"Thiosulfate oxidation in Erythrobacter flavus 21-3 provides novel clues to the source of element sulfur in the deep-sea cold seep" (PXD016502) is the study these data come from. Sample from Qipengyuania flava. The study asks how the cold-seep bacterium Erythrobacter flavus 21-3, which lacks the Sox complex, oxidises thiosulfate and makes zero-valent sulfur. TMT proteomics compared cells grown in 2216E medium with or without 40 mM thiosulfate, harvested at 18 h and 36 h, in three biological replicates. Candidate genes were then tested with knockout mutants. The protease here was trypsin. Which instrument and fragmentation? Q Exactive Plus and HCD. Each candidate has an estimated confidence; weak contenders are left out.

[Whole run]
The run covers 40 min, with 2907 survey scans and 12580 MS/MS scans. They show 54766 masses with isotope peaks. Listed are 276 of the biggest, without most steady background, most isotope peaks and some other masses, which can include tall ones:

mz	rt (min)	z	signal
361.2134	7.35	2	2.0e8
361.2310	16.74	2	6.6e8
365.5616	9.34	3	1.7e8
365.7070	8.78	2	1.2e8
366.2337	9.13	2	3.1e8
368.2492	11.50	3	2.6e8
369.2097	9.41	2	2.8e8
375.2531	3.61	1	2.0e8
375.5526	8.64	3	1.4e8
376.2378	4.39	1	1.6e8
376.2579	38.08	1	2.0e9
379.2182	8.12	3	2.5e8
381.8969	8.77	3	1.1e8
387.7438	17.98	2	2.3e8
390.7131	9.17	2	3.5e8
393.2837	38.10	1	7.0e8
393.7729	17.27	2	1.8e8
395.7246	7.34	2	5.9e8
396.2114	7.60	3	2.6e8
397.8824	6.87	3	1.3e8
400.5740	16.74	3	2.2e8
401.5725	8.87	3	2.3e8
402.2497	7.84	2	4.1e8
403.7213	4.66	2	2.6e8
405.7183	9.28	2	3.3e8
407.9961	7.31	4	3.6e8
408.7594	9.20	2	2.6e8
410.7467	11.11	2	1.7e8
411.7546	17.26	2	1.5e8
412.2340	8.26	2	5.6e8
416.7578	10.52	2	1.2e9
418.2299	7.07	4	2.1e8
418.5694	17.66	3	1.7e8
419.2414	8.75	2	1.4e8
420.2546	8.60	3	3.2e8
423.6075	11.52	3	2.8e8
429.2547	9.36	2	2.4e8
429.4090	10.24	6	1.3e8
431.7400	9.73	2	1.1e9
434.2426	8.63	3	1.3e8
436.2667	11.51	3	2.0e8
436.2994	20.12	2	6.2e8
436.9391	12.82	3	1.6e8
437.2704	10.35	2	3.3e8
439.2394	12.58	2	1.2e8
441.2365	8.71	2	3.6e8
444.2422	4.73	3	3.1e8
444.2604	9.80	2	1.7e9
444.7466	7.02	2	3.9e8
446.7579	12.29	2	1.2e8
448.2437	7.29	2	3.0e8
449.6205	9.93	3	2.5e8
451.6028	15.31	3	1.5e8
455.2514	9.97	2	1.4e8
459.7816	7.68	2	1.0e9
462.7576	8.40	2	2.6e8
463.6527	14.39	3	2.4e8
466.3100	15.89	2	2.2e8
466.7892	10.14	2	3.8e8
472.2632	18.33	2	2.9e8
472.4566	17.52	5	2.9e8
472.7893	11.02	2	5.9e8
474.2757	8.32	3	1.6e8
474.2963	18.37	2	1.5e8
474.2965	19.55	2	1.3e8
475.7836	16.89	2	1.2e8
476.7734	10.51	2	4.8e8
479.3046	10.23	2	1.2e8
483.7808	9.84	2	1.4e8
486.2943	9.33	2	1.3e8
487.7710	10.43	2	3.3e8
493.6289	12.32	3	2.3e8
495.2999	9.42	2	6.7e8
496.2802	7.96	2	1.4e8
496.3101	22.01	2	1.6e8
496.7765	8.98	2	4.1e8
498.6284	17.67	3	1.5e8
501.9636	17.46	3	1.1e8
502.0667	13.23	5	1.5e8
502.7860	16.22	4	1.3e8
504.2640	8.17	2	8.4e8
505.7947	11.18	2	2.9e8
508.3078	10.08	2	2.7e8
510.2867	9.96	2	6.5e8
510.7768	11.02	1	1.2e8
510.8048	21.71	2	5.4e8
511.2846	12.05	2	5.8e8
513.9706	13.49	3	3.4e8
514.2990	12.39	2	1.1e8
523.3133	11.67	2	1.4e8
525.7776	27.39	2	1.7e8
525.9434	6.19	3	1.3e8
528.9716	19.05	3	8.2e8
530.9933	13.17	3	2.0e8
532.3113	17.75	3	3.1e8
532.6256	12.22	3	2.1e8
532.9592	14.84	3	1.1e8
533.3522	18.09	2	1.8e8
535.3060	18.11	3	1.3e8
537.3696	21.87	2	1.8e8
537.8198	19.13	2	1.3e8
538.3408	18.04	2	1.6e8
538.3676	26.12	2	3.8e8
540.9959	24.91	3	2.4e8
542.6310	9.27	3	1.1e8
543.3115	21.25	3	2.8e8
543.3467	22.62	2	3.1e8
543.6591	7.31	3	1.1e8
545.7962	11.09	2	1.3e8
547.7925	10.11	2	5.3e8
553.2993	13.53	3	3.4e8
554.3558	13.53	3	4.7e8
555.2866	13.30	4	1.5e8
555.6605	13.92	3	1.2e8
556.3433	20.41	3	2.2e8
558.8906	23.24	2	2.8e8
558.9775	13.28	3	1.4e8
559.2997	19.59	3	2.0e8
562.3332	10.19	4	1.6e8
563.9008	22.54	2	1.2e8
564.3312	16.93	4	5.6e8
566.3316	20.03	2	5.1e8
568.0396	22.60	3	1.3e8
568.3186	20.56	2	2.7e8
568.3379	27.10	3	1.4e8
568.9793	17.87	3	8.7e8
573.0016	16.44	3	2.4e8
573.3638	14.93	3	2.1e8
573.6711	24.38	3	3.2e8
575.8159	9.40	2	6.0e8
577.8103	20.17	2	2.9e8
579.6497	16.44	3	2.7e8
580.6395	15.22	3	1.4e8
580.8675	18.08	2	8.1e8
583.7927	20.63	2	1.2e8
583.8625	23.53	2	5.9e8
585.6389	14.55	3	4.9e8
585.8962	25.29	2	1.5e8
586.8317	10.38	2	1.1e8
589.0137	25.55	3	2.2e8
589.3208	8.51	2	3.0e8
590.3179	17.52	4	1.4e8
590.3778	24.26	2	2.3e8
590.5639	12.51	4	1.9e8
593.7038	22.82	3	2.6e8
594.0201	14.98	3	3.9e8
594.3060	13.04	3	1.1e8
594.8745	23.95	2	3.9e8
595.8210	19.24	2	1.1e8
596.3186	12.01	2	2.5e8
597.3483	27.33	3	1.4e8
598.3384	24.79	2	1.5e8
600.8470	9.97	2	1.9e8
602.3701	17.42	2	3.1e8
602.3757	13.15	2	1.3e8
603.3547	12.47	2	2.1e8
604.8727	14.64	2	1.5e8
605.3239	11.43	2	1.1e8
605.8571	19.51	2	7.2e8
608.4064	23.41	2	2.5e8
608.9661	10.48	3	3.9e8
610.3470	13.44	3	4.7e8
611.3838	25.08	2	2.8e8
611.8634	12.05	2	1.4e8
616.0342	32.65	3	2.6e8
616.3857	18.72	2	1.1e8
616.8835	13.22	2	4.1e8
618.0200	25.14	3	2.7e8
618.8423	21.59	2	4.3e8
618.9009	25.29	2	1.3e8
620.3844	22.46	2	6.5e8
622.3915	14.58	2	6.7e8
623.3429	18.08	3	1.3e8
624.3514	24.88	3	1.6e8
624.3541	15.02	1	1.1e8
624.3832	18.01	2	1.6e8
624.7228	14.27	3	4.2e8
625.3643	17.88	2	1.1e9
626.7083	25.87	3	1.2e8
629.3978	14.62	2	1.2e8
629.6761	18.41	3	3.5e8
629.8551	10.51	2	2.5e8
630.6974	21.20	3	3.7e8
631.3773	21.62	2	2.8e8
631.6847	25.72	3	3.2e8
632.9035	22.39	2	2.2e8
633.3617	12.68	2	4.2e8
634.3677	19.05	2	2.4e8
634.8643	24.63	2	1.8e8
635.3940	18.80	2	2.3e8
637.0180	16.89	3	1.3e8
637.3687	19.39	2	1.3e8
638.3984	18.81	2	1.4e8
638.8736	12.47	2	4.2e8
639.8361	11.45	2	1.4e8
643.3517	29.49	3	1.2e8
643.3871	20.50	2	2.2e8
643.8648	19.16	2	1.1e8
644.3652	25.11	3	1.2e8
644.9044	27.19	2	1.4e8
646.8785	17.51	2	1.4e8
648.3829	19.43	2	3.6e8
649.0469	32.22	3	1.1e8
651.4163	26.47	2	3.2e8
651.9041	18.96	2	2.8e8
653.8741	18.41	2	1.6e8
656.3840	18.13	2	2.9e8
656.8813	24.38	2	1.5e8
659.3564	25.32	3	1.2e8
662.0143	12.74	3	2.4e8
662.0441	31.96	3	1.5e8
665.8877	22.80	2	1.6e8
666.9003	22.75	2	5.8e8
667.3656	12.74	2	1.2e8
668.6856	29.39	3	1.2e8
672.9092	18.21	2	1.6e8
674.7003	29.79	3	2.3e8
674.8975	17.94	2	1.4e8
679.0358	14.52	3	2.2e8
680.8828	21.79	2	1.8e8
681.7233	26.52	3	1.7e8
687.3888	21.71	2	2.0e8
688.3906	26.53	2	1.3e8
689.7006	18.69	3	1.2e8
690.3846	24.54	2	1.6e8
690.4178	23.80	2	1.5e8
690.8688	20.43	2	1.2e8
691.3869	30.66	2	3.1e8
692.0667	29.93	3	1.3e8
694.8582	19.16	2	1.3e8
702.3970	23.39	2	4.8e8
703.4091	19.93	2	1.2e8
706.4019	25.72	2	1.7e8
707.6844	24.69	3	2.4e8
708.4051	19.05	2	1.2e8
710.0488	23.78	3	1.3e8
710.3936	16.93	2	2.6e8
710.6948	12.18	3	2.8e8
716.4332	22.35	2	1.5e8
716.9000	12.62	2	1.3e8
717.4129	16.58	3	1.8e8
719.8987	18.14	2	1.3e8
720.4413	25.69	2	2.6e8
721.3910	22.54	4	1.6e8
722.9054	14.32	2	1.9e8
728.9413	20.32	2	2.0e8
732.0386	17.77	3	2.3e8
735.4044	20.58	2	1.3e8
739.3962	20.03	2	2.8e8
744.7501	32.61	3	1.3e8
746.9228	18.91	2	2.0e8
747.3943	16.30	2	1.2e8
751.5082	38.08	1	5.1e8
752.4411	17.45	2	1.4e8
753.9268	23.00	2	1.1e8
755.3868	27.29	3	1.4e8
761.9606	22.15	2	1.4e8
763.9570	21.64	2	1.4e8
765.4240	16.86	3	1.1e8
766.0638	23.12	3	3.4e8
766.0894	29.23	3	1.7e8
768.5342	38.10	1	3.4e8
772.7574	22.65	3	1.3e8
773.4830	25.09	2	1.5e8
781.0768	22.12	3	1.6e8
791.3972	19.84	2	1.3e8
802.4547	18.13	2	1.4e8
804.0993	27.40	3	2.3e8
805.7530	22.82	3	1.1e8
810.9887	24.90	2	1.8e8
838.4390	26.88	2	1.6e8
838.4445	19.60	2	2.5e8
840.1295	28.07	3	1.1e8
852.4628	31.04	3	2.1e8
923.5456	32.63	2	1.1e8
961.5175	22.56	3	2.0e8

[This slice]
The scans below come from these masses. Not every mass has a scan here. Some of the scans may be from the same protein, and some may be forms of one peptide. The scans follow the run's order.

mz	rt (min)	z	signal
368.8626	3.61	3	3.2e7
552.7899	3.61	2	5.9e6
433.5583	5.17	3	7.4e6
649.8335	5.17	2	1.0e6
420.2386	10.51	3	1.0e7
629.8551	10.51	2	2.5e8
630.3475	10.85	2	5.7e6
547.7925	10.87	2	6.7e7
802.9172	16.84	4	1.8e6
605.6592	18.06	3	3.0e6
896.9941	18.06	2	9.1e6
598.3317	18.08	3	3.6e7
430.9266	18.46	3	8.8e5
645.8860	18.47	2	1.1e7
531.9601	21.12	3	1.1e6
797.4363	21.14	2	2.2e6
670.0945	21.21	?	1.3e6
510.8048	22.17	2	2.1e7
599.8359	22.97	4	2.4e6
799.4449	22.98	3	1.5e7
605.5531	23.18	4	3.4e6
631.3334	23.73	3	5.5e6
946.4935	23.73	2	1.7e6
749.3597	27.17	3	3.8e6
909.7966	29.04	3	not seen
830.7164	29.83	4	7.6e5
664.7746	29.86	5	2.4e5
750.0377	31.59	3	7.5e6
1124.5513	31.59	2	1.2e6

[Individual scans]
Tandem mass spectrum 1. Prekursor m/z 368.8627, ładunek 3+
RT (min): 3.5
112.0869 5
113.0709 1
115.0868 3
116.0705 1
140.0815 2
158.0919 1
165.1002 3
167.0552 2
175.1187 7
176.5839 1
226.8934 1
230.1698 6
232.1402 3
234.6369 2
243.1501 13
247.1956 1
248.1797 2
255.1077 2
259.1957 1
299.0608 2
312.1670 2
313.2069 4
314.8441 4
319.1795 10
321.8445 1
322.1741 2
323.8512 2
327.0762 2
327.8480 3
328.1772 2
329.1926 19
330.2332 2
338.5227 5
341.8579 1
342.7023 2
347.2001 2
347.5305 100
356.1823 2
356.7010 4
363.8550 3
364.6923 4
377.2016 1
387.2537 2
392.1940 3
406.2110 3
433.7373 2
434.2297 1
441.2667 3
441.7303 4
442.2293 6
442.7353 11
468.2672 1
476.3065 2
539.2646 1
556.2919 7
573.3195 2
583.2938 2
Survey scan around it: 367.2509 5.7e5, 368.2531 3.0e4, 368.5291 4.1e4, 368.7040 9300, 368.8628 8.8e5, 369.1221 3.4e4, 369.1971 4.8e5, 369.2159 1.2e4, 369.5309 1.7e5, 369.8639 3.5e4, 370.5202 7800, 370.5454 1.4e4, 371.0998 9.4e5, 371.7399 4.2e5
Top hit: [TMT6plex]-M[Oxidation]QDRPGR [99%]
Fragment assignments: 112.0869 immonium R-NH3, 158.0919 y(1)-NH3, 165.1002 y(3)^2, 175.1187 y(1), 230.1698 tag ion, 232.1402 y(2), 234.6369 y(4)-NH3^2, 243.1501 y(4)^2, 312.1670 y(3)-NH3, 329.1926 y(3), 347.5305 parent-CH4SO^3, 356.1823 y(6)-NH3^2, 364.6923 y(6)^2, 377.2016 b(1), 441.2667 b(2)-CH4SO, 468.2672 y(4)-NH3, 556.2919 b(3)-CH4SO, 583.2938 y(5)-NH3

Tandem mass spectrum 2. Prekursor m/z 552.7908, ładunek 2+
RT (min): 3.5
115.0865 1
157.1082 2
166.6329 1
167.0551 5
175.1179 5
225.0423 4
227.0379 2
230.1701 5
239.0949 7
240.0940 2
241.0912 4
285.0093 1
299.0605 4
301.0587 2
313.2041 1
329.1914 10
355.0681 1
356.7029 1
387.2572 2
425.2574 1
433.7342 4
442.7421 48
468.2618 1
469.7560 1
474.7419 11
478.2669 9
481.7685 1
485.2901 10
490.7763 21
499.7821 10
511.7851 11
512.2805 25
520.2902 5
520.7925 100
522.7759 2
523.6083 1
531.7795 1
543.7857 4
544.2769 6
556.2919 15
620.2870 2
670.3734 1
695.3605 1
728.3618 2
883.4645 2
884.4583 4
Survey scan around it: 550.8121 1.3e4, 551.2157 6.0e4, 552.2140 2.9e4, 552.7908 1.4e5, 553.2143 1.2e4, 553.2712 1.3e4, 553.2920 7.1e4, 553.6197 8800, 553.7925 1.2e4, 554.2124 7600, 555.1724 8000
Top hit: [TMT6plex]-M[Oxidation]QDRPGR [90%]
Fragment assignments: 157.1082 y(1)-H2O, 175.1179 y(1), 230.1701 tag ion, 329.1914 y(3), 468.2618 y(4)-NH3, 485.2901 y(4), 520.7925 parent-CH4SO^2, 543.7857 parent-H2O^2, 544.2769 parent-NH3^2, 556.2919 b(3)-CH4SO, 620.2870 b(3)

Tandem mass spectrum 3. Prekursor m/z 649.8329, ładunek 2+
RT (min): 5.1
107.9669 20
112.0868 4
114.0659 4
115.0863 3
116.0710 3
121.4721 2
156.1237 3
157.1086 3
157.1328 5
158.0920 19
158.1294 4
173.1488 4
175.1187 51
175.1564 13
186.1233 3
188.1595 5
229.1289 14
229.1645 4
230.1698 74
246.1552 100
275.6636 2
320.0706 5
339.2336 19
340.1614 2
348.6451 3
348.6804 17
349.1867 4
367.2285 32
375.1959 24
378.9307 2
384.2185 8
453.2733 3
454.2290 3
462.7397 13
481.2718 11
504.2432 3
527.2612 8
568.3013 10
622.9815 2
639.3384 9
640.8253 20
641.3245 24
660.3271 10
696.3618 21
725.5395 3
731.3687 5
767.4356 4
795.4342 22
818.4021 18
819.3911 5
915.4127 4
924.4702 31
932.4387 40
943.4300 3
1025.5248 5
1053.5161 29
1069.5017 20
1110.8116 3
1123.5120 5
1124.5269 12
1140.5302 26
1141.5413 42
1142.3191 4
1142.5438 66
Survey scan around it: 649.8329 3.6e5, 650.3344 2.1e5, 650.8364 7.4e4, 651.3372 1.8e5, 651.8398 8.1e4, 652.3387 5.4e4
Top hit: [TMT6plex]-HNSAGVEEAR [99%]
Fragment assignments: 112.0868 immonium R-NH3, 157.1086 y(1)-H2O, 158.0920 y(1)-NH3, 175.1187 y(1), 229.1289 y(2)-NH3, 230.1698 tag ion, 246.1552 y(2), 339.2336 a(1), 348.6804 b(5)^2, 367.2285 b(1), 375.1959 y(3), 453.2733 a(2), 454.2290 b(7)-NH3^2, 462.7397 b(7)^2, 481.2718 b(2), 504.2432 y(4), 527.2612 b(8)^2, 568.3013 b(3), 639.3384 b(4), 640.8253 parent-H2O^2, 641.3245 parent-NH3^2, 660.3271 y(6), 696.3618 b(5), 731.3687 y(7), 767.4356 a(6), 795.4342 b(6), 818.4021 y(8), 915.4127 y(9)-NH3, 924.4702 b(7), 932.4387 y(9), 1025.5248 a(8), 1053.5161 b(8)

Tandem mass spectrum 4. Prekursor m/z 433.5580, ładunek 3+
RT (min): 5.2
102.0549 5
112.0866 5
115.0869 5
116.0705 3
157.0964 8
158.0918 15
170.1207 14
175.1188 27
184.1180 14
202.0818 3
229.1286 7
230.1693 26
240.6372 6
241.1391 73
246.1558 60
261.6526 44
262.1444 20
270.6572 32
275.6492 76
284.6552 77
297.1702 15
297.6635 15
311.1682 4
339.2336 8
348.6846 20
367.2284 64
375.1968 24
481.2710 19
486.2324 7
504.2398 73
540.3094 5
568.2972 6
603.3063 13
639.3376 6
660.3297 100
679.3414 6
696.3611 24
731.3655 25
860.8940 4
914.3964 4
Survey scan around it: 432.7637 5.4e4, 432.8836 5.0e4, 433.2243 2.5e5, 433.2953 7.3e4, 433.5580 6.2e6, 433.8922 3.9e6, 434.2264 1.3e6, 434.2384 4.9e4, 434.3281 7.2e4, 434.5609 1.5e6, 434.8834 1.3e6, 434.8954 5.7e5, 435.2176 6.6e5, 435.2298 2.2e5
Same neutral mass as scan 3, at another charge and at about the same time. Recurring here: that scan's b(5), b(5)^2, y(1), y(2), y(3), y(4), y(6) and y(7).
Top hit: [TMT6plex]-HNSAGVEEAR [99%]
Fragment assignments: 102.0549 immonium E, 112.0866 immonium R-NH3, 157.0964 internal GV, 158.0918 y(1)-NH3, 175.1188 y(1), 184.1180 b(1)^2, 202.0818 internal NS, 229.1286 y(2)-NH3, 230.1693 tag ion, 241.1391 b(2)^2, 246.1558 y(2), 275.6492 b(3)-H2O^2, 284.6552 b(3)^2, 311.1682 b(4)-H2O^2, 339.2336 a(1), 348.6846 b(5)^2, 367.2284 b(1), 375.1968 y(3), 481.2710 b(2), 486.2324 y(4)-H2O, 504.2398 y(4), 540.3094 a(3), 568.2972 b(3), 603.3063 y(5), 639.3376 b(4), 660.3297 y(6), 679.3414 b(5)-NH3, 696.3611 b(5), 731.3655 y(7)

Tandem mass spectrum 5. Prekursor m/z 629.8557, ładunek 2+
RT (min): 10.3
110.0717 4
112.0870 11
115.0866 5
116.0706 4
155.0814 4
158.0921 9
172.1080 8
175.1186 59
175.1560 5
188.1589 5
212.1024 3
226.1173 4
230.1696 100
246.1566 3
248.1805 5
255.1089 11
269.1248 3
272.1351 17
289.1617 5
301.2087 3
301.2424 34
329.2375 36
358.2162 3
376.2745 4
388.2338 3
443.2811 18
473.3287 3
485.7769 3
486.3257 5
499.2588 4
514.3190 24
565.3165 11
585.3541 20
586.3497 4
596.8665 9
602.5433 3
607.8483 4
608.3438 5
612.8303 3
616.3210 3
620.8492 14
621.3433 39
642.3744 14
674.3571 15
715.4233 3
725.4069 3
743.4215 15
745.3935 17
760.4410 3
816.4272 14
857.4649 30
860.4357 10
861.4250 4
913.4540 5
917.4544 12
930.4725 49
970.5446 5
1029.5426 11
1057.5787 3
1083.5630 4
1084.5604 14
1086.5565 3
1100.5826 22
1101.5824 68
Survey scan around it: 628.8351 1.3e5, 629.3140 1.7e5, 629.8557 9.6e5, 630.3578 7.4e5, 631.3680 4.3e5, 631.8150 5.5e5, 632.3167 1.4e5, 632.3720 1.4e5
Top hit: [TMT6plex]-VNAAGTNLNR [99%]
Fragment assignments: 112.0870 immonium R-NH3, 158.0921 y(1)-NH3, 175.1186 y(1), 230.1696 tag ion, 272.1351 y(2)-NH3, 289.1617 y(2), 301.2424 a(1), 329.2375 b(1), 443.2811 b(2), 486.3257 a(3), 499.2588 y(4)-NH3, 514.3190 b(3), 585.3541 b(4), 620.8492 parent-H2O^2, 621.3433 parent-NH3^2, 642.3744 b(5), 674.3571 y(6), 715.4233 a(6), 725.4069 b(6)-H2O, 743.4215 b(6), 745.3935 y(7), 816.4272 y(8), 857.4649 b(7), 913.4540 y(9)-NH3, 930.4725 y(9), 970.5446 b(8)

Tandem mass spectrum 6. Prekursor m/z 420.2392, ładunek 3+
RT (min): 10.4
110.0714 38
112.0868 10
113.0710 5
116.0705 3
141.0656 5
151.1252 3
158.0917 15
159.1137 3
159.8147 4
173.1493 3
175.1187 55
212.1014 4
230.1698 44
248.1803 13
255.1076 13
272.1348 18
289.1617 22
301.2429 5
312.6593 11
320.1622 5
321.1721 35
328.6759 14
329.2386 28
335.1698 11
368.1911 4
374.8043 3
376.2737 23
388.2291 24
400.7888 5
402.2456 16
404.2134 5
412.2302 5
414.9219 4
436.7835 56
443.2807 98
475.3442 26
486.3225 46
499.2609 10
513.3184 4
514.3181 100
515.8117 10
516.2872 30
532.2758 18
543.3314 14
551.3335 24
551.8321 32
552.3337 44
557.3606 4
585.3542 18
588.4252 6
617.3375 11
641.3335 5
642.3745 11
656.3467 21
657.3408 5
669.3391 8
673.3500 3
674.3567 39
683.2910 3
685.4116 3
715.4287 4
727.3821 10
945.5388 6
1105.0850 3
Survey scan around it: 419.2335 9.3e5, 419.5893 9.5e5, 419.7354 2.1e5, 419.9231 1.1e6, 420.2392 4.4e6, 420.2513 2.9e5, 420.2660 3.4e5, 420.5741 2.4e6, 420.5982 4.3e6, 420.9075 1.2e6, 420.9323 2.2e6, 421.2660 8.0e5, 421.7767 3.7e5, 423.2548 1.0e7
The same neutral mass as scan 5, in a different charge state and at about the same time. Recurring here: that scan's b(1), b(2), b(3), b(4), b(5), y(1), y(2) and y(6).
Top hit: [TMT6plex]-VNAAGTNLNR [99%]
Fragment assignments: 112.0868 immonium R-NH3, 158.0917 y(1)-NH3, 175.1187 y(1), 230.1698 tag ion, 272.1348 y(2)-NH3, 289.1617 y(2), 301.2429 a(1), 328.6759 y(6)-H2O^2, 329.2386 b(1), 402.2456 y(3), 443.2807 b(2), 486.3225 a(3), 499.2609 y(4)-NH3, 514.3181 b(3), 516.2872 y(4), 557.3606 a(4), 585.3542 b(4), 617.3375 y(5), 642.3745 b(5), 656.3467 y(6)-H2O, 674.3567 y(6), 727.3821 y(7)-H2O

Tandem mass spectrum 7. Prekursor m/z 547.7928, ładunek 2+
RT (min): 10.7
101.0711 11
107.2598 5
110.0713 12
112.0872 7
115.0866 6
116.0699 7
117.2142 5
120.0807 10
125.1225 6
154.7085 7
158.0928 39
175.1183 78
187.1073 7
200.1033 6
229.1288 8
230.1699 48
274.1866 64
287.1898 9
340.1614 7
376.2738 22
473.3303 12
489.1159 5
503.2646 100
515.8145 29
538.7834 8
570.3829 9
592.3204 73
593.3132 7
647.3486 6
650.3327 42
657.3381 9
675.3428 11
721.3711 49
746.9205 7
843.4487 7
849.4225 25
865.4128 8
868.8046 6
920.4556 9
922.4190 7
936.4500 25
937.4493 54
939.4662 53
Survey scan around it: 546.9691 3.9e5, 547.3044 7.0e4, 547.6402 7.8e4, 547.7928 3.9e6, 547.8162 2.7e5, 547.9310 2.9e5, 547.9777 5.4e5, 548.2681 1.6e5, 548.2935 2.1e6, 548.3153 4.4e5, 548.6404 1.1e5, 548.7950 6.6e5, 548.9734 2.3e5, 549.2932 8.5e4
Top hit: [TMT6plex]-GTDFAQAR [85%]
Fragment assignments: 101.0711 immonium Q, 112.0872 immonium R-NH3, 120.0807 immonium F, 158.0928 y(1)-NH3, 175.1183 y(1), 200.1033 internal AQ, 229.1288 y(2)-NH3, 230.1699 tag ion, 287.1898 b(1), 503.2646 b(3), 538.7834 parent-H2O^2, 592.3204 y(5), 650.3327 b(4), 721.3711 b(5), 849.4225 b(6), 920.4556 b(7)

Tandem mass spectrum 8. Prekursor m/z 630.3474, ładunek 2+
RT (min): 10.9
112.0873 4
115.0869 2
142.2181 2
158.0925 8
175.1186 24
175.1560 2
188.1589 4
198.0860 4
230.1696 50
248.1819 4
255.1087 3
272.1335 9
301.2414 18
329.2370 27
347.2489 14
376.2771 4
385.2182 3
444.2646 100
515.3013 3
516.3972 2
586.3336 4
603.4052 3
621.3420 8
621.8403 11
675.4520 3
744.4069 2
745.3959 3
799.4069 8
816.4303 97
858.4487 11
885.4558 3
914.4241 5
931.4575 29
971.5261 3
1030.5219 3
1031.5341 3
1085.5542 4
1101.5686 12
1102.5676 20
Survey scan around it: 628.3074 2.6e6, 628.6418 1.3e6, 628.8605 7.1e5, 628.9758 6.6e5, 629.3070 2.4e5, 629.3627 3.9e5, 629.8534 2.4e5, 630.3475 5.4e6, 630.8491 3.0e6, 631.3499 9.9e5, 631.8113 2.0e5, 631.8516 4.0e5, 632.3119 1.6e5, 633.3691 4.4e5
Relative to scan 5, the neutral mass is about 0.98 Da heavier. Shared peaks include scan 5's b(1), y(1), y(7) and y(8). Shifted by that mass: that scan's b(2) to 444.2646, b(3) to 515.3013, b(4) to 586.3336, b(6) to 744.4069, b(7) to 858.4487.
Top hit: [TMT6plex]-VN[Deamidated]AAGTNLNR [99%]
Fragment assignments: 112.0873 immonium R-NH3, 158.0925 y(1)-NH3, 175.1186 y(1), 230.1696 tag ion, 272.1335 y(2)-NH3, 301.2414 a(1), 329.2370 b(1), 385.2182 y(3)-NH3, 444.2646 b(2), 515.3013 b(3), 586.3336 b(4), 621.3420 parent-H2O^2, 621.8403 parent-NH3^2, 744.4069 b(6), 745.3959 y(7), 799.4069 y(8)-NH3, 816.4303 y(8), 858.4487 b(7), 914.4241 y(9)-NH3, 931.4575 y(9), 971.5261 b(8)

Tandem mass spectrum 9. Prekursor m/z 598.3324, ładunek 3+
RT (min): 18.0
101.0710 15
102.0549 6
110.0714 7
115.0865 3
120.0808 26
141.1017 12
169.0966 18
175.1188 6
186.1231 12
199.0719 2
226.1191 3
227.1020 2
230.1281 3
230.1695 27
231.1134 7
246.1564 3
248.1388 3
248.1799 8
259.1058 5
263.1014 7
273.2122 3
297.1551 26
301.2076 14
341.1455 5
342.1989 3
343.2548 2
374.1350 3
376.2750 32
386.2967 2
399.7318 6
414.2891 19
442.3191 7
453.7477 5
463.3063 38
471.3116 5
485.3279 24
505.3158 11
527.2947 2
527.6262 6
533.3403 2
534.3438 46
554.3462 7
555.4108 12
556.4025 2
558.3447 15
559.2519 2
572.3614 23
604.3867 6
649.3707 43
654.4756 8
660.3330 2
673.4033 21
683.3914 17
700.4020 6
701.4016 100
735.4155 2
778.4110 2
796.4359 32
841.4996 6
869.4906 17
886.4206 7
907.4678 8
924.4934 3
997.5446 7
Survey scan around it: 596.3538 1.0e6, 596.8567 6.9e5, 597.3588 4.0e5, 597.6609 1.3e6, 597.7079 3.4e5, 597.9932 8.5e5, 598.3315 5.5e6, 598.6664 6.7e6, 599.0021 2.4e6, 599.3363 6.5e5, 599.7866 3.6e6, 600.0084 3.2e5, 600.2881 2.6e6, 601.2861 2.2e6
Top hit: [TMT6plex]-AIASEPAQFDASK[TMT6plex] [99%]
Fragment assignments: 101.0710 immonium Q, 102.0549 immonium E, 120.0808 immonium F, 141.1017 internal PA-CO, 169.0966 internal PA, 227.1020 internal EP, 230.1695 tag ion, 263.1014 internal FD, 273.2122 a(1), 297.1551 internal PAQ, 301.2076 b(1), 376.2750 y(1), 386.2967 a(2), 414.2891 b(2), 453.7477 y(6)-H2O^2, 463.3063 y(2), 485.3279 b(3), 534.3438 y(3), 554.3462 b(4)-H2O, 559.2519 internal PAQFD, 572.3614 b(4), 649.3707 y(4), 673.4033 a(5), 683.3914 b(5)-H2O, 701.4016 b(5), 796.4359 y(5), 841.4996 a(7), 869.4906 b(7), 907.4678 y(6)-NH3, 924.4934 y(6), 997.5446 b(8)

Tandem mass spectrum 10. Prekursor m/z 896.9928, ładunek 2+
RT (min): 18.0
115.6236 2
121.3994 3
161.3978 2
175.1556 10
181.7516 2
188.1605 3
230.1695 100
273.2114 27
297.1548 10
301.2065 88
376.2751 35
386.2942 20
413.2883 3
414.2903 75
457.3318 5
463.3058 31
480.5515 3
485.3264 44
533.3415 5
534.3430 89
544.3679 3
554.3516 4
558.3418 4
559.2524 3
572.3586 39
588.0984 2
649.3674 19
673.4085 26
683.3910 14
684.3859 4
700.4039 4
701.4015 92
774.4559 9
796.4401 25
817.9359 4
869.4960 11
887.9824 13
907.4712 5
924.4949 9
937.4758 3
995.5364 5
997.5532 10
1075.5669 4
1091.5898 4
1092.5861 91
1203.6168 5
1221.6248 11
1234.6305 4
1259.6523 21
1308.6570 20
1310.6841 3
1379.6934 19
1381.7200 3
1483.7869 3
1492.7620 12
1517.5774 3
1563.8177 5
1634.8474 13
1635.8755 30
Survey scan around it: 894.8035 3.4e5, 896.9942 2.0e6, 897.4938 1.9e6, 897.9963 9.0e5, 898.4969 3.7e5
The same neutral mass as scan 9, in a different charge state and at about the same time. Recurring here: scan 9's b(7), b(8), y(1), y(2), y(3), y(4), y(5) and y(6).
Top hit: [TMT6plex]-AIASEPAQFDASK[TMT6plex] [99%]
Fragment assignments: 230.1695 tag ion, 273.2114 a(1), 297.1548 internal PAQ, 301.2065 b(1), 376.2751 y(1), 386.2942 a(2), 414.2903 b(2), 457.3318 a(3), 463.3058 y(2), 485.3264 b(3), 534.3430 y(3), 544.3679 a(4), 554.3516 b(4)-H2O, 559.2524 internal PAQFD, 572.3586 b(4), 649.3674 y(4), 673.4085 a(5), 683.3910 b(5)-H2O, 701.4015 b(5), 796.4401 y(5), 869.4960 b(7), 887.9824 parent-H2O^2, 907.4712 y(6)-NH3, 924.4949 y(6), 995.5364 y(7), 997.5532 b(8), 1075.5669 y(8)-NH3, 1092.5861 y(8), 1203.6168 y(9)-H2O, 1221.6248 y(9), 1259.6523 b(10), 1308.6570 y(10), 1379.6934 y(11)

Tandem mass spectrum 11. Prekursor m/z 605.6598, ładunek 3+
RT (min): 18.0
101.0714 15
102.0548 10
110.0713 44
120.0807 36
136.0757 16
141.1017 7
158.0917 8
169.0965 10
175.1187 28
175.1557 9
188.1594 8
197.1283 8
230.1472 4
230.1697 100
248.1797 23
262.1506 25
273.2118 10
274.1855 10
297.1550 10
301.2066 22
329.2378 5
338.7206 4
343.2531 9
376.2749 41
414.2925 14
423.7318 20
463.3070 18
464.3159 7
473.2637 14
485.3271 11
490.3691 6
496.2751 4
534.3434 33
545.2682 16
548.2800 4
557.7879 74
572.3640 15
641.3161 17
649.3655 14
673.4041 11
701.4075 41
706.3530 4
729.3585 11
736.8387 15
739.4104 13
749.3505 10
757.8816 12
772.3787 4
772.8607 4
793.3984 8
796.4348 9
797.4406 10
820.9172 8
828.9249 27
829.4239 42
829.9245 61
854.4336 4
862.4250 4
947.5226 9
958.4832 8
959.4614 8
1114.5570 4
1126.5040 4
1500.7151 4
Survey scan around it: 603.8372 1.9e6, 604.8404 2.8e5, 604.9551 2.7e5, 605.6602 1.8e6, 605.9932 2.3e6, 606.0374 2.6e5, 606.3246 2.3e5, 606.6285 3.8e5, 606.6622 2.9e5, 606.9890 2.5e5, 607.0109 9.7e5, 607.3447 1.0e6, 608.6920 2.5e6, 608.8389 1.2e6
Top hit: none found

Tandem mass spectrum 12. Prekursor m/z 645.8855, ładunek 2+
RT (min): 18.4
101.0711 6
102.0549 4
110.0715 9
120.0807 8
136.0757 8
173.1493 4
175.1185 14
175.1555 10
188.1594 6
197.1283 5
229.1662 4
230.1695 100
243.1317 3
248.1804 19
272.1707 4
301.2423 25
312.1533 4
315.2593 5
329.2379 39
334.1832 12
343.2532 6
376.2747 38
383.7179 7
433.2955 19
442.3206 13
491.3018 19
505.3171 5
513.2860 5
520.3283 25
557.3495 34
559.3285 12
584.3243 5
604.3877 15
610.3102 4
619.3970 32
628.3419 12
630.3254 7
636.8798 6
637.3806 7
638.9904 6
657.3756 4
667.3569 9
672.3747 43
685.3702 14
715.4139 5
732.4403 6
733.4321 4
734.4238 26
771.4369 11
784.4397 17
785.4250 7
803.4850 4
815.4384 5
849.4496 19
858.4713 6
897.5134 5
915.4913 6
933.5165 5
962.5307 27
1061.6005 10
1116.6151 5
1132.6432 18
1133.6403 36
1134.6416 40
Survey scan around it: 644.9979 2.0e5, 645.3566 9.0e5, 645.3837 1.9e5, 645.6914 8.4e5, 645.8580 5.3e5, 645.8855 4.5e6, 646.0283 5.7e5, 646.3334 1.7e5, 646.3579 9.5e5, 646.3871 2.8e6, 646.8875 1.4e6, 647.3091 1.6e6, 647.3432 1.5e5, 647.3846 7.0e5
Top hit: [TMT6plex]-VLDDVSGK[TMT6plex] [99%]
Fragment assignments: 230.1695 tag ion, 301.2423 a(1), 329.2379 b(1), 376.2747 y(1), 433.2955 y(2), 442.3206 b(2), 520.3283 y(3), 557.3495 b(3), 619.3970 y(4), 636.8798 parent-H2O^2, 637.3806 parent-H2O^2 13C, 672.3747 b(4), 734.4238 y(5), 771.4369 b(5), 849.4496 y(6), 858.4713 b(6), 915.4913 b(7), 962.5307 y(7)

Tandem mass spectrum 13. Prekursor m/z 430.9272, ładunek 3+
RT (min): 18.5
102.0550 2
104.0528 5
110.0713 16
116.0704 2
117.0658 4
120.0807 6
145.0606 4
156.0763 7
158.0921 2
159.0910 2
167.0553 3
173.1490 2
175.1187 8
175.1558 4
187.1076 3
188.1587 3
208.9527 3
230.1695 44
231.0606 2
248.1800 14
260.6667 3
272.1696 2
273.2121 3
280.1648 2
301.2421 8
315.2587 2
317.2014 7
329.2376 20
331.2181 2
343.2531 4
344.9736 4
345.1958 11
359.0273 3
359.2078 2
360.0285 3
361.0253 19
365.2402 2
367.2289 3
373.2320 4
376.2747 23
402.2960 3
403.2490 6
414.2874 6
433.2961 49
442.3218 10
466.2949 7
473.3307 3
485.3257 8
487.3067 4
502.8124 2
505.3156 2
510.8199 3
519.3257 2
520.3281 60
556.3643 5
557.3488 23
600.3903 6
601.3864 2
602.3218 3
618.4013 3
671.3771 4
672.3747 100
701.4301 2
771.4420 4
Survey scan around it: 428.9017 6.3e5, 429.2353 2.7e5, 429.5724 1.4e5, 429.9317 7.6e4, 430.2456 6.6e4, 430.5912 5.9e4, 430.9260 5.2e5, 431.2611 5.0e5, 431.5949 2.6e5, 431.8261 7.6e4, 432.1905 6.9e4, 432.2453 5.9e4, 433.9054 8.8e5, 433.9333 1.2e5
The same neutral mass as scan 12, in a different charge state and at about the same time. Recurring here: that scan's b(1), b(2), b(3), b(4), b(5), y(1), y(2) and y(3).
Top hit: [TMT6plex]-VLDDVSGK[TMT6plex] [99%]
Fragment assignments: 117.0658 internal SG-CO, 145.0606 internal SG, 187.1076 internal VS, 230.1695 tag ion, 231.0606 internal DD, 260.6667 y(3)^2, 301.2421 a(1), 329.2376 b(1), 376.2747 y(1), 433.2961 y(2), 442.3218 b(2), 520.3281 y(3), 557.3488 b(3), 601.3864 y(4)-H2O, 672.3747 b(4), 771.4420 b(5)

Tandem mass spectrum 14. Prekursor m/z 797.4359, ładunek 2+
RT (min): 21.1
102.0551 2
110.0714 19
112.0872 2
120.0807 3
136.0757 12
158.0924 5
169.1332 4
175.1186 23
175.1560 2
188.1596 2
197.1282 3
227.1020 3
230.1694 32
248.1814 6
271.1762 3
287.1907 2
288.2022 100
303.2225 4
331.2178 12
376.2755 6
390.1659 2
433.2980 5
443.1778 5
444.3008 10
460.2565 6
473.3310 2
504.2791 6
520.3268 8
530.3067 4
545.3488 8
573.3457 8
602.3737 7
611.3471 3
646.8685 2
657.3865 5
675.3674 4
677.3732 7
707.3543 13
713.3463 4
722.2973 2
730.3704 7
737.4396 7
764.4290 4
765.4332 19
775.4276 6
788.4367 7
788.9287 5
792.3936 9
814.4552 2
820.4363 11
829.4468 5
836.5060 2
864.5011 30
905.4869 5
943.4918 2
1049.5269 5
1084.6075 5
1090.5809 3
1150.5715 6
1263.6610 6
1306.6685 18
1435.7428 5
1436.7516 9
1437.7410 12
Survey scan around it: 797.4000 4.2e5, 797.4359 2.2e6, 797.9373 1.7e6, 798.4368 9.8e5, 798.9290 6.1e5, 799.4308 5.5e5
Top hit: [TMT6plex]-TLTGYVPETDIR [99%]
Fragment assignments: 102.0551 immonium E, 112.0872 immonium R-NH3, 136.0757 immonium Y, 158.0924 y(1)-NH3, 169.1332 internal VP-CO, 175.1186 y(1), 197.1282 internal VP, 227.1020 internal PE, 230.1694 tag ion, 271.1762 y(2)-NH3, 288.2022 y(2), 303.2225 a(1), 331.2178 b(1), 443.1778 internal PETD, 444.3008 b(2), 504.2791 y(4), 545.3488 b(3), 602.3737 b(4), 713.3463 y(6)-NH3, 730.3704 y(6), 737.4396 a(5), 765.4332 b(5), 788.4367 parent-H2O^2, 788.9287 parent-NH3^2, 829.4468 y(7), 836.5060 a(6), 864.5011 b(6), 1049.5269 y(9), 1150.5715 y(10), 1263.6610 y(11), 1306.6685 b(10)
Another precursor seems to contribute: [TMT6plex]-FGTGDIPYEM[Oxidation]YNVHSGK[TMT6plex] (3+), giving 376.2755 y(1), 433.2980 y(2), 520.3268 y(3), 657.3865 y(4), 707.3543 b(5), 820.4363 b(6)

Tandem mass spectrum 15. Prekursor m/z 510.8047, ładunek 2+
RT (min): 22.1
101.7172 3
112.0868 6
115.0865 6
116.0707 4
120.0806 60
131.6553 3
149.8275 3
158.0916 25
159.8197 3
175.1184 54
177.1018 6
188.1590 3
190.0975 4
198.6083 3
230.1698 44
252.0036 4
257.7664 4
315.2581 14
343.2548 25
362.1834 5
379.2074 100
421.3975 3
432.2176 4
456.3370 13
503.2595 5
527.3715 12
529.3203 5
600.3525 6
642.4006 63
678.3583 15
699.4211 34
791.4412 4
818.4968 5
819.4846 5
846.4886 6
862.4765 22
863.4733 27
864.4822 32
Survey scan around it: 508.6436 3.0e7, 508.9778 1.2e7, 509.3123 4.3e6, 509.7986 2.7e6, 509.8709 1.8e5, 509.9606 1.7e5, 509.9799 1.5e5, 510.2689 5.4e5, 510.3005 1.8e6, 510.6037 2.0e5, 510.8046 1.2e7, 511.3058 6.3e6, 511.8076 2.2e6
Top hit: [TMT6plex]-LLADGFR [99%]
Fragment assignments: 112.0868 immonium R-NH3, 120.0806 immonium F, 158.0916 y(1)-NH3, 175.1184 y(1), 230.1698 tag ion, 315.2581 a(1), 343.2548 b(1), 362.1834 y(3)-NH3, 379.2074 y(3), 456.3370 b(2), 527.3715 b(3), 642.4006 b(4), 678.3583 y(6), 699.4211 b(5), 818.4968 a(6), 846.4886 b(6)

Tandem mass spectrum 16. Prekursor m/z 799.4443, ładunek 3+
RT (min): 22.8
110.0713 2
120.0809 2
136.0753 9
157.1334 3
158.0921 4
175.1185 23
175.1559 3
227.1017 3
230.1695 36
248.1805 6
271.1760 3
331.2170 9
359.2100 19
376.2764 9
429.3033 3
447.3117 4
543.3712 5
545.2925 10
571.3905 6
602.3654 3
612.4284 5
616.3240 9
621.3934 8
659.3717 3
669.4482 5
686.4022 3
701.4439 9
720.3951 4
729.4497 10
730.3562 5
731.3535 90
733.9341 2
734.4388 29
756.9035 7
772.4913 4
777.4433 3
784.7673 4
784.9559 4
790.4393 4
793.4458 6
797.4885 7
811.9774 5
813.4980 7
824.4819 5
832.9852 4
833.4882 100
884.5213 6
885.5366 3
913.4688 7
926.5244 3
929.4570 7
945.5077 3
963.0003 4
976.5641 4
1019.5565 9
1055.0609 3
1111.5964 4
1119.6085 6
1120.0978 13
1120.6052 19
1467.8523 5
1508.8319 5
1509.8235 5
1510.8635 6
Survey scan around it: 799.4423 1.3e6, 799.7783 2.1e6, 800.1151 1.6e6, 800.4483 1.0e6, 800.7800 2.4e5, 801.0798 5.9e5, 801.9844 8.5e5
Top hit: [TMT6plex]-EWADPTPEK[TMT6plex]SPEVLAIR [99%]
Fragment assignments: 158.0921 y(1)-NH3, 175.1185 y(1), 227.1017 internal PE, 230.1695 tag ion, 271.1760 y(2)-NH3, 331.2170 a(1), 359.2100 b(1), 545.2925 b(2), 571.3905 y(5), 616.3240 b(3), 621.3934 y(9)^2, 731.3535 b(4), 734.4388 y(11)^2, 756.9035 b(9)^2, 784.9559 y(12)^2, 793.4458 parent-H2O^3, 797.4885 y(7), 824.4819 y(13)-H2O^2, 833.4882 y(13)^2, 884.5213 y(8), 913.4688 b(12)^2, 926.5244 y(15)^2, 929.4570 b(6), 963.0003 b(13)^2, 1019.5565 b(14)^2, 1055.0609 b(15)^2, 1111.5964 b(16)^2, 1467.8523 y(11)

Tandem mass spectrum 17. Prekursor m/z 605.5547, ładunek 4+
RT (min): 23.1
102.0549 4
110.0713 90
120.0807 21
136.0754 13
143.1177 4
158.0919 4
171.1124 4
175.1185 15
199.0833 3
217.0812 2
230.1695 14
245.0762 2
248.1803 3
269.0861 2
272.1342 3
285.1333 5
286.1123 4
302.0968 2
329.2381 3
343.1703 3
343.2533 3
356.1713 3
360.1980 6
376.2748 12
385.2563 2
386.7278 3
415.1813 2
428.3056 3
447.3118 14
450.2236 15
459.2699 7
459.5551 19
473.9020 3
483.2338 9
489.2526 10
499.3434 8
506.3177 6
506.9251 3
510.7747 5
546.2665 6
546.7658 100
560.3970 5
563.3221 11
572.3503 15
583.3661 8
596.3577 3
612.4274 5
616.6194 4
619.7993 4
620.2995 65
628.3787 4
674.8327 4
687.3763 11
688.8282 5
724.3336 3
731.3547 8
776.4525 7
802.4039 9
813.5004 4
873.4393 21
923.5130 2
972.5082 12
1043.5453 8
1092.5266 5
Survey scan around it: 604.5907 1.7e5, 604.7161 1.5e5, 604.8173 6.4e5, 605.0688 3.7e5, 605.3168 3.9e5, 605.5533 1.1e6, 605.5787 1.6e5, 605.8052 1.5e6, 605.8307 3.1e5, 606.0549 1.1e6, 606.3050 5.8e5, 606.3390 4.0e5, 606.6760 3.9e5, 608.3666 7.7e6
Top hit: [TMT6plex]-RQNSFDDFHAVADDLVANR [99%]
Fragment assignments: 110.0713 immonium H, 120.0807 immonium F, 143.1177 internal AV-CO, 158.0919 y(1)-NH3, 171.1124 internal AV, 175.1185 y(1), 230.1695 tag ion, 272.1342 y(2)-NH3, 285.1333 internal FH, 302.0968 internal ADD, 343.1703 y(3)-NH3, 356.1713 internal FHA, 360.1980 y(3), 415.1813 internal ADDL, 459.2699 y(4), 459.5551 b(9)^3, 483.2338 b(10)^3, 489.2526 b(6)^2, 546.7658 b(7)^2, 572.3503 y(5), 616.6194 b(14)^3, 620.2995 b(8)^2, 687.3763 y(6), 688.8282 b(9)^2, 802.4039 y(7), 873.4393 y(8), 972.5082 y(9), 1043.5453 y(10), 1092.5266 b(7)
Another precursor seems to contribute: [TMT6plex]-VVALSGGYSTDEAC[Carbamidomethyl]SELAK[TMT6plex] (4+), giving 376.2748 y(1), 428.3056 b(2), 447.3118 y(2), 499.3434 b(3), 560.3970 y(3), 612.4274 b(4), 813.5004 b(7)

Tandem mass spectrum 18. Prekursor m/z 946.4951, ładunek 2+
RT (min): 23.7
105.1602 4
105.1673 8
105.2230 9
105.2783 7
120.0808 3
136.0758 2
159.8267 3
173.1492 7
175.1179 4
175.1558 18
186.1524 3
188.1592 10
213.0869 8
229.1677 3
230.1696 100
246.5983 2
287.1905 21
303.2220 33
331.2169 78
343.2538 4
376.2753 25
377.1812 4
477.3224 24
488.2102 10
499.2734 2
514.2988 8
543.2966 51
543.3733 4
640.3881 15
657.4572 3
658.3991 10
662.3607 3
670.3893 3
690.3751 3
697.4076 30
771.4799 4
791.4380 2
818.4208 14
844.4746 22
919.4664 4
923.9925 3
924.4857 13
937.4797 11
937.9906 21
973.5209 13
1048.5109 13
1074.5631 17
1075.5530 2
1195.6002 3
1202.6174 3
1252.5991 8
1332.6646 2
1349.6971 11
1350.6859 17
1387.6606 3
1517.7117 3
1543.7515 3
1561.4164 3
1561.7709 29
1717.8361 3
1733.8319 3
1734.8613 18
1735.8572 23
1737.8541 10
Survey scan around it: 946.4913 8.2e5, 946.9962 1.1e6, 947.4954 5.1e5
Top hit: [TMT6plex]-TPDFQTEFGYTK[TMT6plex] [99%]
Fragment assignments: 120.0808 immonium F, 136.0758 immonium Y, 213.0869 internal PD, 230.1696 tag ion, 303.2220 a(1), 331.2169 b(1), 376.2753 y(1), 377.1812 internal FQT, 477.3224 y(2), 488.2102 internal PDFQ, 543.2966 b(3), 640.3881 y(3), 697.4076 y(4), 818.4208 b(5), 844.4746 y(5), 919.4664 b(6), 937.4797 parent-H2O^2, 937.9906 parent-NH3^2, 973.5209 y(6), 1048.5109 b(7), 1074.5631 y(7), 1202.6174 y(8), 1252.5991 b(9), 1332.6646 y(9)-NH3, 1349.6971 y(9), 1543.7515 y(11)-H2O, 1561.7709 y(11)

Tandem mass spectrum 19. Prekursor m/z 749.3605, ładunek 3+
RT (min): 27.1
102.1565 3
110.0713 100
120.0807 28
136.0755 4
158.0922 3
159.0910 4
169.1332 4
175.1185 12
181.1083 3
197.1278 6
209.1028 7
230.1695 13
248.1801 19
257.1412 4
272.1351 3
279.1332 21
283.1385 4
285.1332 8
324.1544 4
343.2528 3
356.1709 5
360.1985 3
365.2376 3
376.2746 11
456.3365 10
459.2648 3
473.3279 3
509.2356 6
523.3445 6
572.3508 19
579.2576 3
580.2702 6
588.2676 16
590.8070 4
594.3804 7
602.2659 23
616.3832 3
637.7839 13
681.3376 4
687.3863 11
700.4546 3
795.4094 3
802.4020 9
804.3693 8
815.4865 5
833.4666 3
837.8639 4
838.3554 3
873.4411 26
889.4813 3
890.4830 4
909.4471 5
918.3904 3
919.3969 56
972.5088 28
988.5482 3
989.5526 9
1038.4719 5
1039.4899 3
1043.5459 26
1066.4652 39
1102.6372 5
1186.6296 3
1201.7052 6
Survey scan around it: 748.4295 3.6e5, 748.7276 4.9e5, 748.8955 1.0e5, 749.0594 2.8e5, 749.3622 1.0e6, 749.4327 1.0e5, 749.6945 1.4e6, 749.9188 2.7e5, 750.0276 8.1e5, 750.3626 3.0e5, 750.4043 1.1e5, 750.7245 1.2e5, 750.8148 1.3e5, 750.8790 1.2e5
Relative to scan 17, the neutral mass is about 173.13 Da lighter. Shared peaks include that scan's y(1), y(3), y(4), y(5), y(7), y(8), y(9) and y(10). Shifted by that mass, divided by the ion's charge: that scan's b(7) to 919.3969 (b(6) here), b(9)^2 to 602.2659 (b(8)^2 here).
Top hit: [TMT6plex]-Q[Ammonia-loss]NSFDDFHAVADDLVANR [60%] / [TMT6plex]-QN[Ammonia-loss]SFDDFHAVADDLVANR [10%]
The site of the modification is ambiguous.
Fragment assignments (first sequence): 110.0713 immonium H, 120.0807 immonium F, 158.0922 y(1)-NH3, 175.1185 y(1), 181.1083 internal HA-CO, 209.1028 internal HA, 230.1695 tag ion, 257.1412 internal FH-CO, 272.1351 y(2)-NH3, 285.1332 internal FH, 356.1709 internal FHA, 360.1985 y(3), 459.2648 y(4), 572.3508 y(5), 590.8070 y(11)^2, 602.2659 b(8)^2, 637.7839 b(9)^2, 802.4020 y(7), 804.3693 b(5), 837.8639 b(13)^2, 873.4411 y(8), 919.3969 b(6), 972.5088 y(9), 1038.4719 a(7), 1043.5459 y(10), 1066.4652 b(7)

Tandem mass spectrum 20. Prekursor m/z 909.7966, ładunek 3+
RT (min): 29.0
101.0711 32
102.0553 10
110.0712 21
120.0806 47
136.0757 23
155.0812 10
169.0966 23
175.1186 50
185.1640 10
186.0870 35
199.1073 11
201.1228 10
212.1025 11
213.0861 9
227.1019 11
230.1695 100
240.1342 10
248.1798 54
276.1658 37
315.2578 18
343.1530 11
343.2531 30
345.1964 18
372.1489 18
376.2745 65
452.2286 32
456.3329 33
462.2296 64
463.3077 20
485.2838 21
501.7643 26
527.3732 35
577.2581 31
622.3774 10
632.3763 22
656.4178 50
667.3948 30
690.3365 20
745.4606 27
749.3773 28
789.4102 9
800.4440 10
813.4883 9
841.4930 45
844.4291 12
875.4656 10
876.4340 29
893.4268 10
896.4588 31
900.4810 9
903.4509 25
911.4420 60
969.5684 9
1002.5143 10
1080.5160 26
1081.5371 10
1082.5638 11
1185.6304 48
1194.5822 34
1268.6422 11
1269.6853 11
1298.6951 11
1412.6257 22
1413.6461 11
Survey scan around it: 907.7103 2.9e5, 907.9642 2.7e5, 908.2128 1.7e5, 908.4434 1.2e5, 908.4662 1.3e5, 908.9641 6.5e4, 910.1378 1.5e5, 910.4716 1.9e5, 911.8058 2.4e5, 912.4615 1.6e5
Top hit: [TMT6plex]-LIAEGQQTDISM[Oxidation]NGFSVLDGETR via the M+1 peak [85%]
Fragment assignments: 101.0711 immonium Q, 102.0553 immonium E, 120.0806 immonium F, 175.1186 y(1), 186.0870 internal GQ, 201.1228 internal IS, 230.1695 tag ion, 276.1658 y(2), 315.2578 a(1), 343.2531 b(1), 456.3329 b(2), 462.2296 y(4), 527.3732 b(3), 577.2581 y(5), 656.4178 b(4), 690.3365 y(6), 789.4102 y(7), 841.4930 b(6), 876.4340 y(8), 903.4509 parent-H2O^3, 969.5684 b(7), 1080.5160 y(10), 1185.6304 b(9), 1194.5822 y(11), 1298.6951 b(10)

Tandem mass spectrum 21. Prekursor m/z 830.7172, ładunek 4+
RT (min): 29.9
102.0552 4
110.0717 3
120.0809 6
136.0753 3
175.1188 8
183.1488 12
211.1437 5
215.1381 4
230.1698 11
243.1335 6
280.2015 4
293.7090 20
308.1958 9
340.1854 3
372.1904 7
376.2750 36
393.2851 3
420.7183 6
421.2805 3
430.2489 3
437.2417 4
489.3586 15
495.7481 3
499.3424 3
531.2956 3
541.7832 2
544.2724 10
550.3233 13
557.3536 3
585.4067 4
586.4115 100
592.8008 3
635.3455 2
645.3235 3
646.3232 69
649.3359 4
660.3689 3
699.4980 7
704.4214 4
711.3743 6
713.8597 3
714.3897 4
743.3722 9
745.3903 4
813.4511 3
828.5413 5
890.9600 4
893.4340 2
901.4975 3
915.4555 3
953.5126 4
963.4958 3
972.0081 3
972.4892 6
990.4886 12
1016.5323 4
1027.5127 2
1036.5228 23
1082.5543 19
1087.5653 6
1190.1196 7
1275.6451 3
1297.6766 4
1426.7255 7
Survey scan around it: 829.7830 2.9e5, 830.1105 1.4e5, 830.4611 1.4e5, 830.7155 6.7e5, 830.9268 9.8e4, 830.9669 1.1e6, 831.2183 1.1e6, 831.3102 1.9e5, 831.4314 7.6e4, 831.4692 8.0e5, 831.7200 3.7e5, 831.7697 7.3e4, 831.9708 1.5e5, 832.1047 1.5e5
Top hit: [TMT6plex]-AETDPPIEPPLTDHSIEPPLIELPIK[TMT6plex] [99%]
Fragment assignments: 102.0552 immonium E, 110.0717 immonium H, 183.1488 internal PI-CO, 211.1437 internal PI, 215.1381 internal LT, 230.1698 tag ion, 243.1335 internal IE, 293.7090 y(3)^2, 308.1958 internal PPI, 340.1854 internal PIE, 376.2750 y(1), 421.2805 internal PPLI, 430.2489 b(2), 437.2417 internal PPIE, 489.3586 y(2), 531.2956 b(3), 550.3233 internal PPLIE, 586.4115 y(3), 646.3232 b(4), 699.4980 y(4), 743.3722 b(5), 828.5413 y(5), 915.4555 b(15)^2, 953.5126 b(7), 972.0081 b(16)^2, 1027.5127 b(17)-H2O^2, 1036.5228 b(17)^2, 1082.5543 b(8), 1190.1196 b(20)^2

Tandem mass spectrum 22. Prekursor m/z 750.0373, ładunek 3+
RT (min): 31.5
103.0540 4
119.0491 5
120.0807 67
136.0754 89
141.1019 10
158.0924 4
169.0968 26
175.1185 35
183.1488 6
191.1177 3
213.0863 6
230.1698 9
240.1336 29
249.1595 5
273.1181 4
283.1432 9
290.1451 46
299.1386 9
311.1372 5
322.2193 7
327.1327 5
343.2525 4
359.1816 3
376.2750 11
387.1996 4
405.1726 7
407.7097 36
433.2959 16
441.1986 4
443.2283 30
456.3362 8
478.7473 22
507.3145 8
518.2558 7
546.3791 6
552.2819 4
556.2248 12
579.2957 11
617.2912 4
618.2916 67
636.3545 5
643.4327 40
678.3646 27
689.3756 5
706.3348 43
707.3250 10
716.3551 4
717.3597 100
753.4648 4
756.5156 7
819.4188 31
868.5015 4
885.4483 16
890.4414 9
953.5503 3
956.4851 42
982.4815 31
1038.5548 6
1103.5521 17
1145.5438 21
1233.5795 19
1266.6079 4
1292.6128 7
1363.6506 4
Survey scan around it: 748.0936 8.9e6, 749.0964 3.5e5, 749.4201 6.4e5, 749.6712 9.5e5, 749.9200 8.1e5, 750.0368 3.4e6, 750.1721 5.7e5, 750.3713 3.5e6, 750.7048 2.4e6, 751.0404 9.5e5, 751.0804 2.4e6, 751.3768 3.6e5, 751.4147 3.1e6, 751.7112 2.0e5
Top hit: [TMT6plex]-DSADVPAAFYYLSTLDDR [99%]
Fragment assignments: 120.0807 immonium F, 136.0754 immonium Y, 141.1019 internal PA-CO, 158.0924 y(1)-NH3, 169.0968 internal PA, 175.1185 y(1), 230.1698 tag ion, 240.1336 internal PAA, 273.1181 y(2)-NH3, 283.1432 internal FY-CO, 290.1451 y(2), 299.1386 internal YY-CO, 311.1372 internal FY, 327.1327 internal YY, 387.1996 internal PAAF, 405.1726 y(3), 518.2558 y(4), 618.2916 b(4), 706.3348 y(6), 717.3597 b(5), 819.4188 y(7), 885.4483 b(7), 956.4851 b(8), 982.4815 y(8), 1103.5521 b(9), 1145.5438 y(9), 1266.6079 b(10), 1292.6128 y(10), 1363.6506 y(11)

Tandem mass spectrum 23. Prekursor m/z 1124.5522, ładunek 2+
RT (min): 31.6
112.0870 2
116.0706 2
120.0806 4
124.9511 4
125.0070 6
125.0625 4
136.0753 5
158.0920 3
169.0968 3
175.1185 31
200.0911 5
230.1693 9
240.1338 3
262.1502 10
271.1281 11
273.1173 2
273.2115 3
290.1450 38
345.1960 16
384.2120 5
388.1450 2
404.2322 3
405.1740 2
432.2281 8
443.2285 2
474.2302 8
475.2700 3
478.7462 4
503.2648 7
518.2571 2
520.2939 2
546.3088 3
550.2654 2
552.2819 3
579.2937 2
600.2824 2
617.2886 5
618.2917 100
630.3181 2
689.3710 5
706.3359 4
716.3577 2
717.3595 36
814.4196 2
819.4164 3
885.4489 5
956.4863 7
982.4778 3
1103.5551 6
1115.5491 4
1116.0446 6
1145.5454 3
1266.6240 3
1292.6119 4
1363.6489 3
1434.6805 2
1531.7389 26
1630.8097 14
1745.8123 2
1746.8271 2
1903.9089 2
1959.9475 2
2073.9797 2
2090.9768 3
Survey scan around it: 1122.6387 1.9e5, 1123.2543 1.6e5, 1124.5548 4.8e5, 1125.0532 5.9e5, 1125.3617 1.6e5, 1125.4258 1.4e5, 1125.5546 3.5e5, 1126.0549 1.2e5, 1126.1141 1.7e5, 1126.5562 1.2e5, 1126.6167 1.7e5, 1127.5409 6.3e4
Same neutral mass as scan 22, at another charge and at about the same time. Shared peaks include scan 22's y(3), y(4), y(6), y(7), y(8), y(9), y(10) and y(11).
Top hit: [TMT6plex]-DSADVPAAFYYLSTLDDR [99%]
Fragment assignments: 112.0870 immonium R-NH3, 120.0806 immonium F, 136.0753 immonium Y, 158.0920 y(1)-NH3, 169.0968 internal PA, 175.1185 y(1), 230.1693 tag ion, 240.1338 internal PAA, 273.1173 y(2)-NH3, 290.1450 y(2), 345.1960 b(1), 388.1450 y(3)-NH3, 404.2322 a(2), 405.1740 y(3), 432.2281 b(2), 475.2700 a(3), 503.2648 b(3), 518.2571 y(4), 550.2654 internal PAAFY, 600.2824 b(4)-H2O, 618.2917 b(4), 706.3359 y(6), 717.3595 b(5), 814.4196 b(6), 819.4164 y(7), 885.4489 b(7), 956.4863 b(8), 982.4778 y(8), 1103.5551 b(9), 1115.5491 parent-H2O^2, 1116.0446 parent-NH3^2, 1145.5454 y(9), 1266.6240 b(10), 1292.6119 y(10), 1363.6489 y(11), 1434.6805 y(12), 1531.7389 y(13), 1630.8097 y(14), 1903.9089 y(17), 2073.9797 b(17)

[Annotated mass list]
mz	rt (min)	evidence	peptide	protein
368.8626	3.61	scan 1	[TMT6plex]-M[Oxidation]QDRPGR	dxs
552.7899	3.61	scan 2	[TMT6plex]-M[Oxidation]QDRPGR	dxs
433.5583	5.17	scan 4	[TMT6plex]-HNSAGVEEAR	dxs
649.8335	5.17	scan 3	[TMT6plex]-HNSAGVEEAR	dxs
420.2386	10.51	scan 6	[TMT6plex]-VNAAGTNLNR	Peptidase M14 domain-containing protein (A0A5P6NA03)
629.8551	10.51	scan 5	[TMT6plex]-VNAAGTNLNR	Peptidase M14 domain-containing protein (A0A5P6NA03)
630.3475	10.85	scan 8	[TMT6plex]-VN[Deamidated]AAGTNLNR	Peptidase M14 domain-containing protein (A0A5P6NA03)
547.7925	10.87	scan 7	[TMT6plex]-GTDFAQAR	Prolyl oligopeptidase (A0A3T1CGI0)
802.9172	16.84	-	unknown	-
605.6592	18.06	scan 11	unknown	-
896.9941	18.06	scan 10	[TMT6plex]-AIASEPAQFDASK[TMT6plex]	Prolyl oligopeptidase (A0A3T1CGI0)
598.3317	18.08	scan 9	[TMT6plex]-AIASEPAQFDASK[TMT6plex]	Prolyl oligopeptidase (A0A3T1CGI0)
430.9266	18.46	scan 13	[TMT6plex]-VLDDVSGK[TMT6plex]	Prolyl oligopeptidase (A0A3T1CGI0)
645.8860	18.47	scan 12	[TMT6plex]-VLDDVSGK[TMT6plex]	Prolyl oligopeptidase (A0A3T1CGI0)
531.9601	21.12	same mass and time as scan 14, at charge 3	[TMT6plex]-TLTGYVPETDIR	NAD-dependent epimerase/dehydratase family protein (A0A5P6ND83)
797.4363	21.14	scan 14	[TMT6plex]-TLTGYVPETDIR	NAD-dependent epimerase/dehydratase family protein (A0A5P6ND83)
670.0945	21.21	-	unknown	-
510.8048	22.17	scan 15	[TMT6plex]-LLADGFR	NAD-dependent epimerase/dehydratase family protein (A0A5P6ND83)
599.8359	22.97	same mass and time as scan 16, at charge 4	[TMT6plex]-EWADPTPEK[TMT6plex]SPEVLAIR	Peptidase M14 domain-containing protein (A0A5P6NA03)
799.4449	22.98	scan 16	[TMT6plex]-EWADPTPEK[TMT6plex]SPEVLAIR	Peptidase M14 domain-containing protein (A0A5P6NA03)
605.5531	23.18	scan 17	[TMT6plex]-RQNSFDDFHAVADDLVANR	Prolyl oligopeptidase (A0A3T1CGI0)
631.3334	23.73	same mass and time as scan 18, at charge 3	[TMT6plex]-TPDFQTEFGYTK[TMT6plex]	Peptidase M14 domain-containing protein (A0A5P6NA03)
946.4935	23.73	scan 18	[TMT6plex]-TPDFQTEFGYTK[TMT6plex]	Peptidase M14 domain-containing protein (A0A5P6NA03)
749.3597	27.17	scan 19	[TMT6plex]-Q[Ammonia-loss]NSFDDFHAVADDLVANR (uncertain)	Prolyl oligopeptidase (A0A3T1CGI0), if the peptide is right
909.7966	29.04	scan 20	[TMT6plex]-LIAEGQQTDISM[Oxidation]NGFSVLDGETR via the M+1 peak	Prolyl oligopeptidase (A0A3T1CGI0)
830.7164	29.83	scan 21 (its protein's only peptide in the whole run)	[TMT6plex]-AETDPPIEPPLTDHSIEPPLIELPIK[TMT6plex]	Choline transporter (A0A3T1CGN5) (rests on one peptide)
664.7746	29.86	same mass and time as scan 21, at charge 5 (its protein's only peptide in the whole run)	[TMT6plex]-AETDPPIEPPLTDHSIEPPLIELPIK[TMT6plex]	Choline transporter (A0A3T1CGN5) (rests on one peptide)
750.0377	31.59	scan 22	[TMT6plex]-DSADVPAAFYYLSTLDDR	Prolyl oligopeptidase (A0A3T1CGI0)
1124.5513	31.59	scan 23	[TMT6plex]-DSADVPAAFYYLSTLDDR	Prolyl oligopeptidase (A0A3T1CGI0)

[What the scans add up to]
- Scans 1, 2, 3 and 4: 2 peptides of 1-deoxy-D-xylulose-5-phosphate synthase (dxs, A0A3T1CF53, Qipengyuania flava). These scans cover residues 138-144 and 630-639 of its 640 residues.
- Scans 5, 6, 8, 16 and 18: 3 peptides of Peptidase M14 domain-containing protein (D0Y83_05420, A0A5P6NA03, Qipengyuania flava). These scans cover residues 221-247 and 300-311 of its 379 residues.
- Scans 7, 9, 10, 12, 13, 17, 20, 22 and 23: 6 peptides of Prolyl oligopeptidase (EKJ_09280, A0A3T1CGI0, Qipengyuania flava). These scans cover residues 222-252, 357-364, 424-436, 530-548 and 629-646 of its 705 residues. Scan 19 may belong here too.
- Scans 14 and 15: 2 peptides of NAD-dependent epimerase/dehydratase family protein (D0Y83_12545, A0A5P6ND83, Qipengyuania flava). These scans cover residues 24-30 and 313-324 of its 340 residues.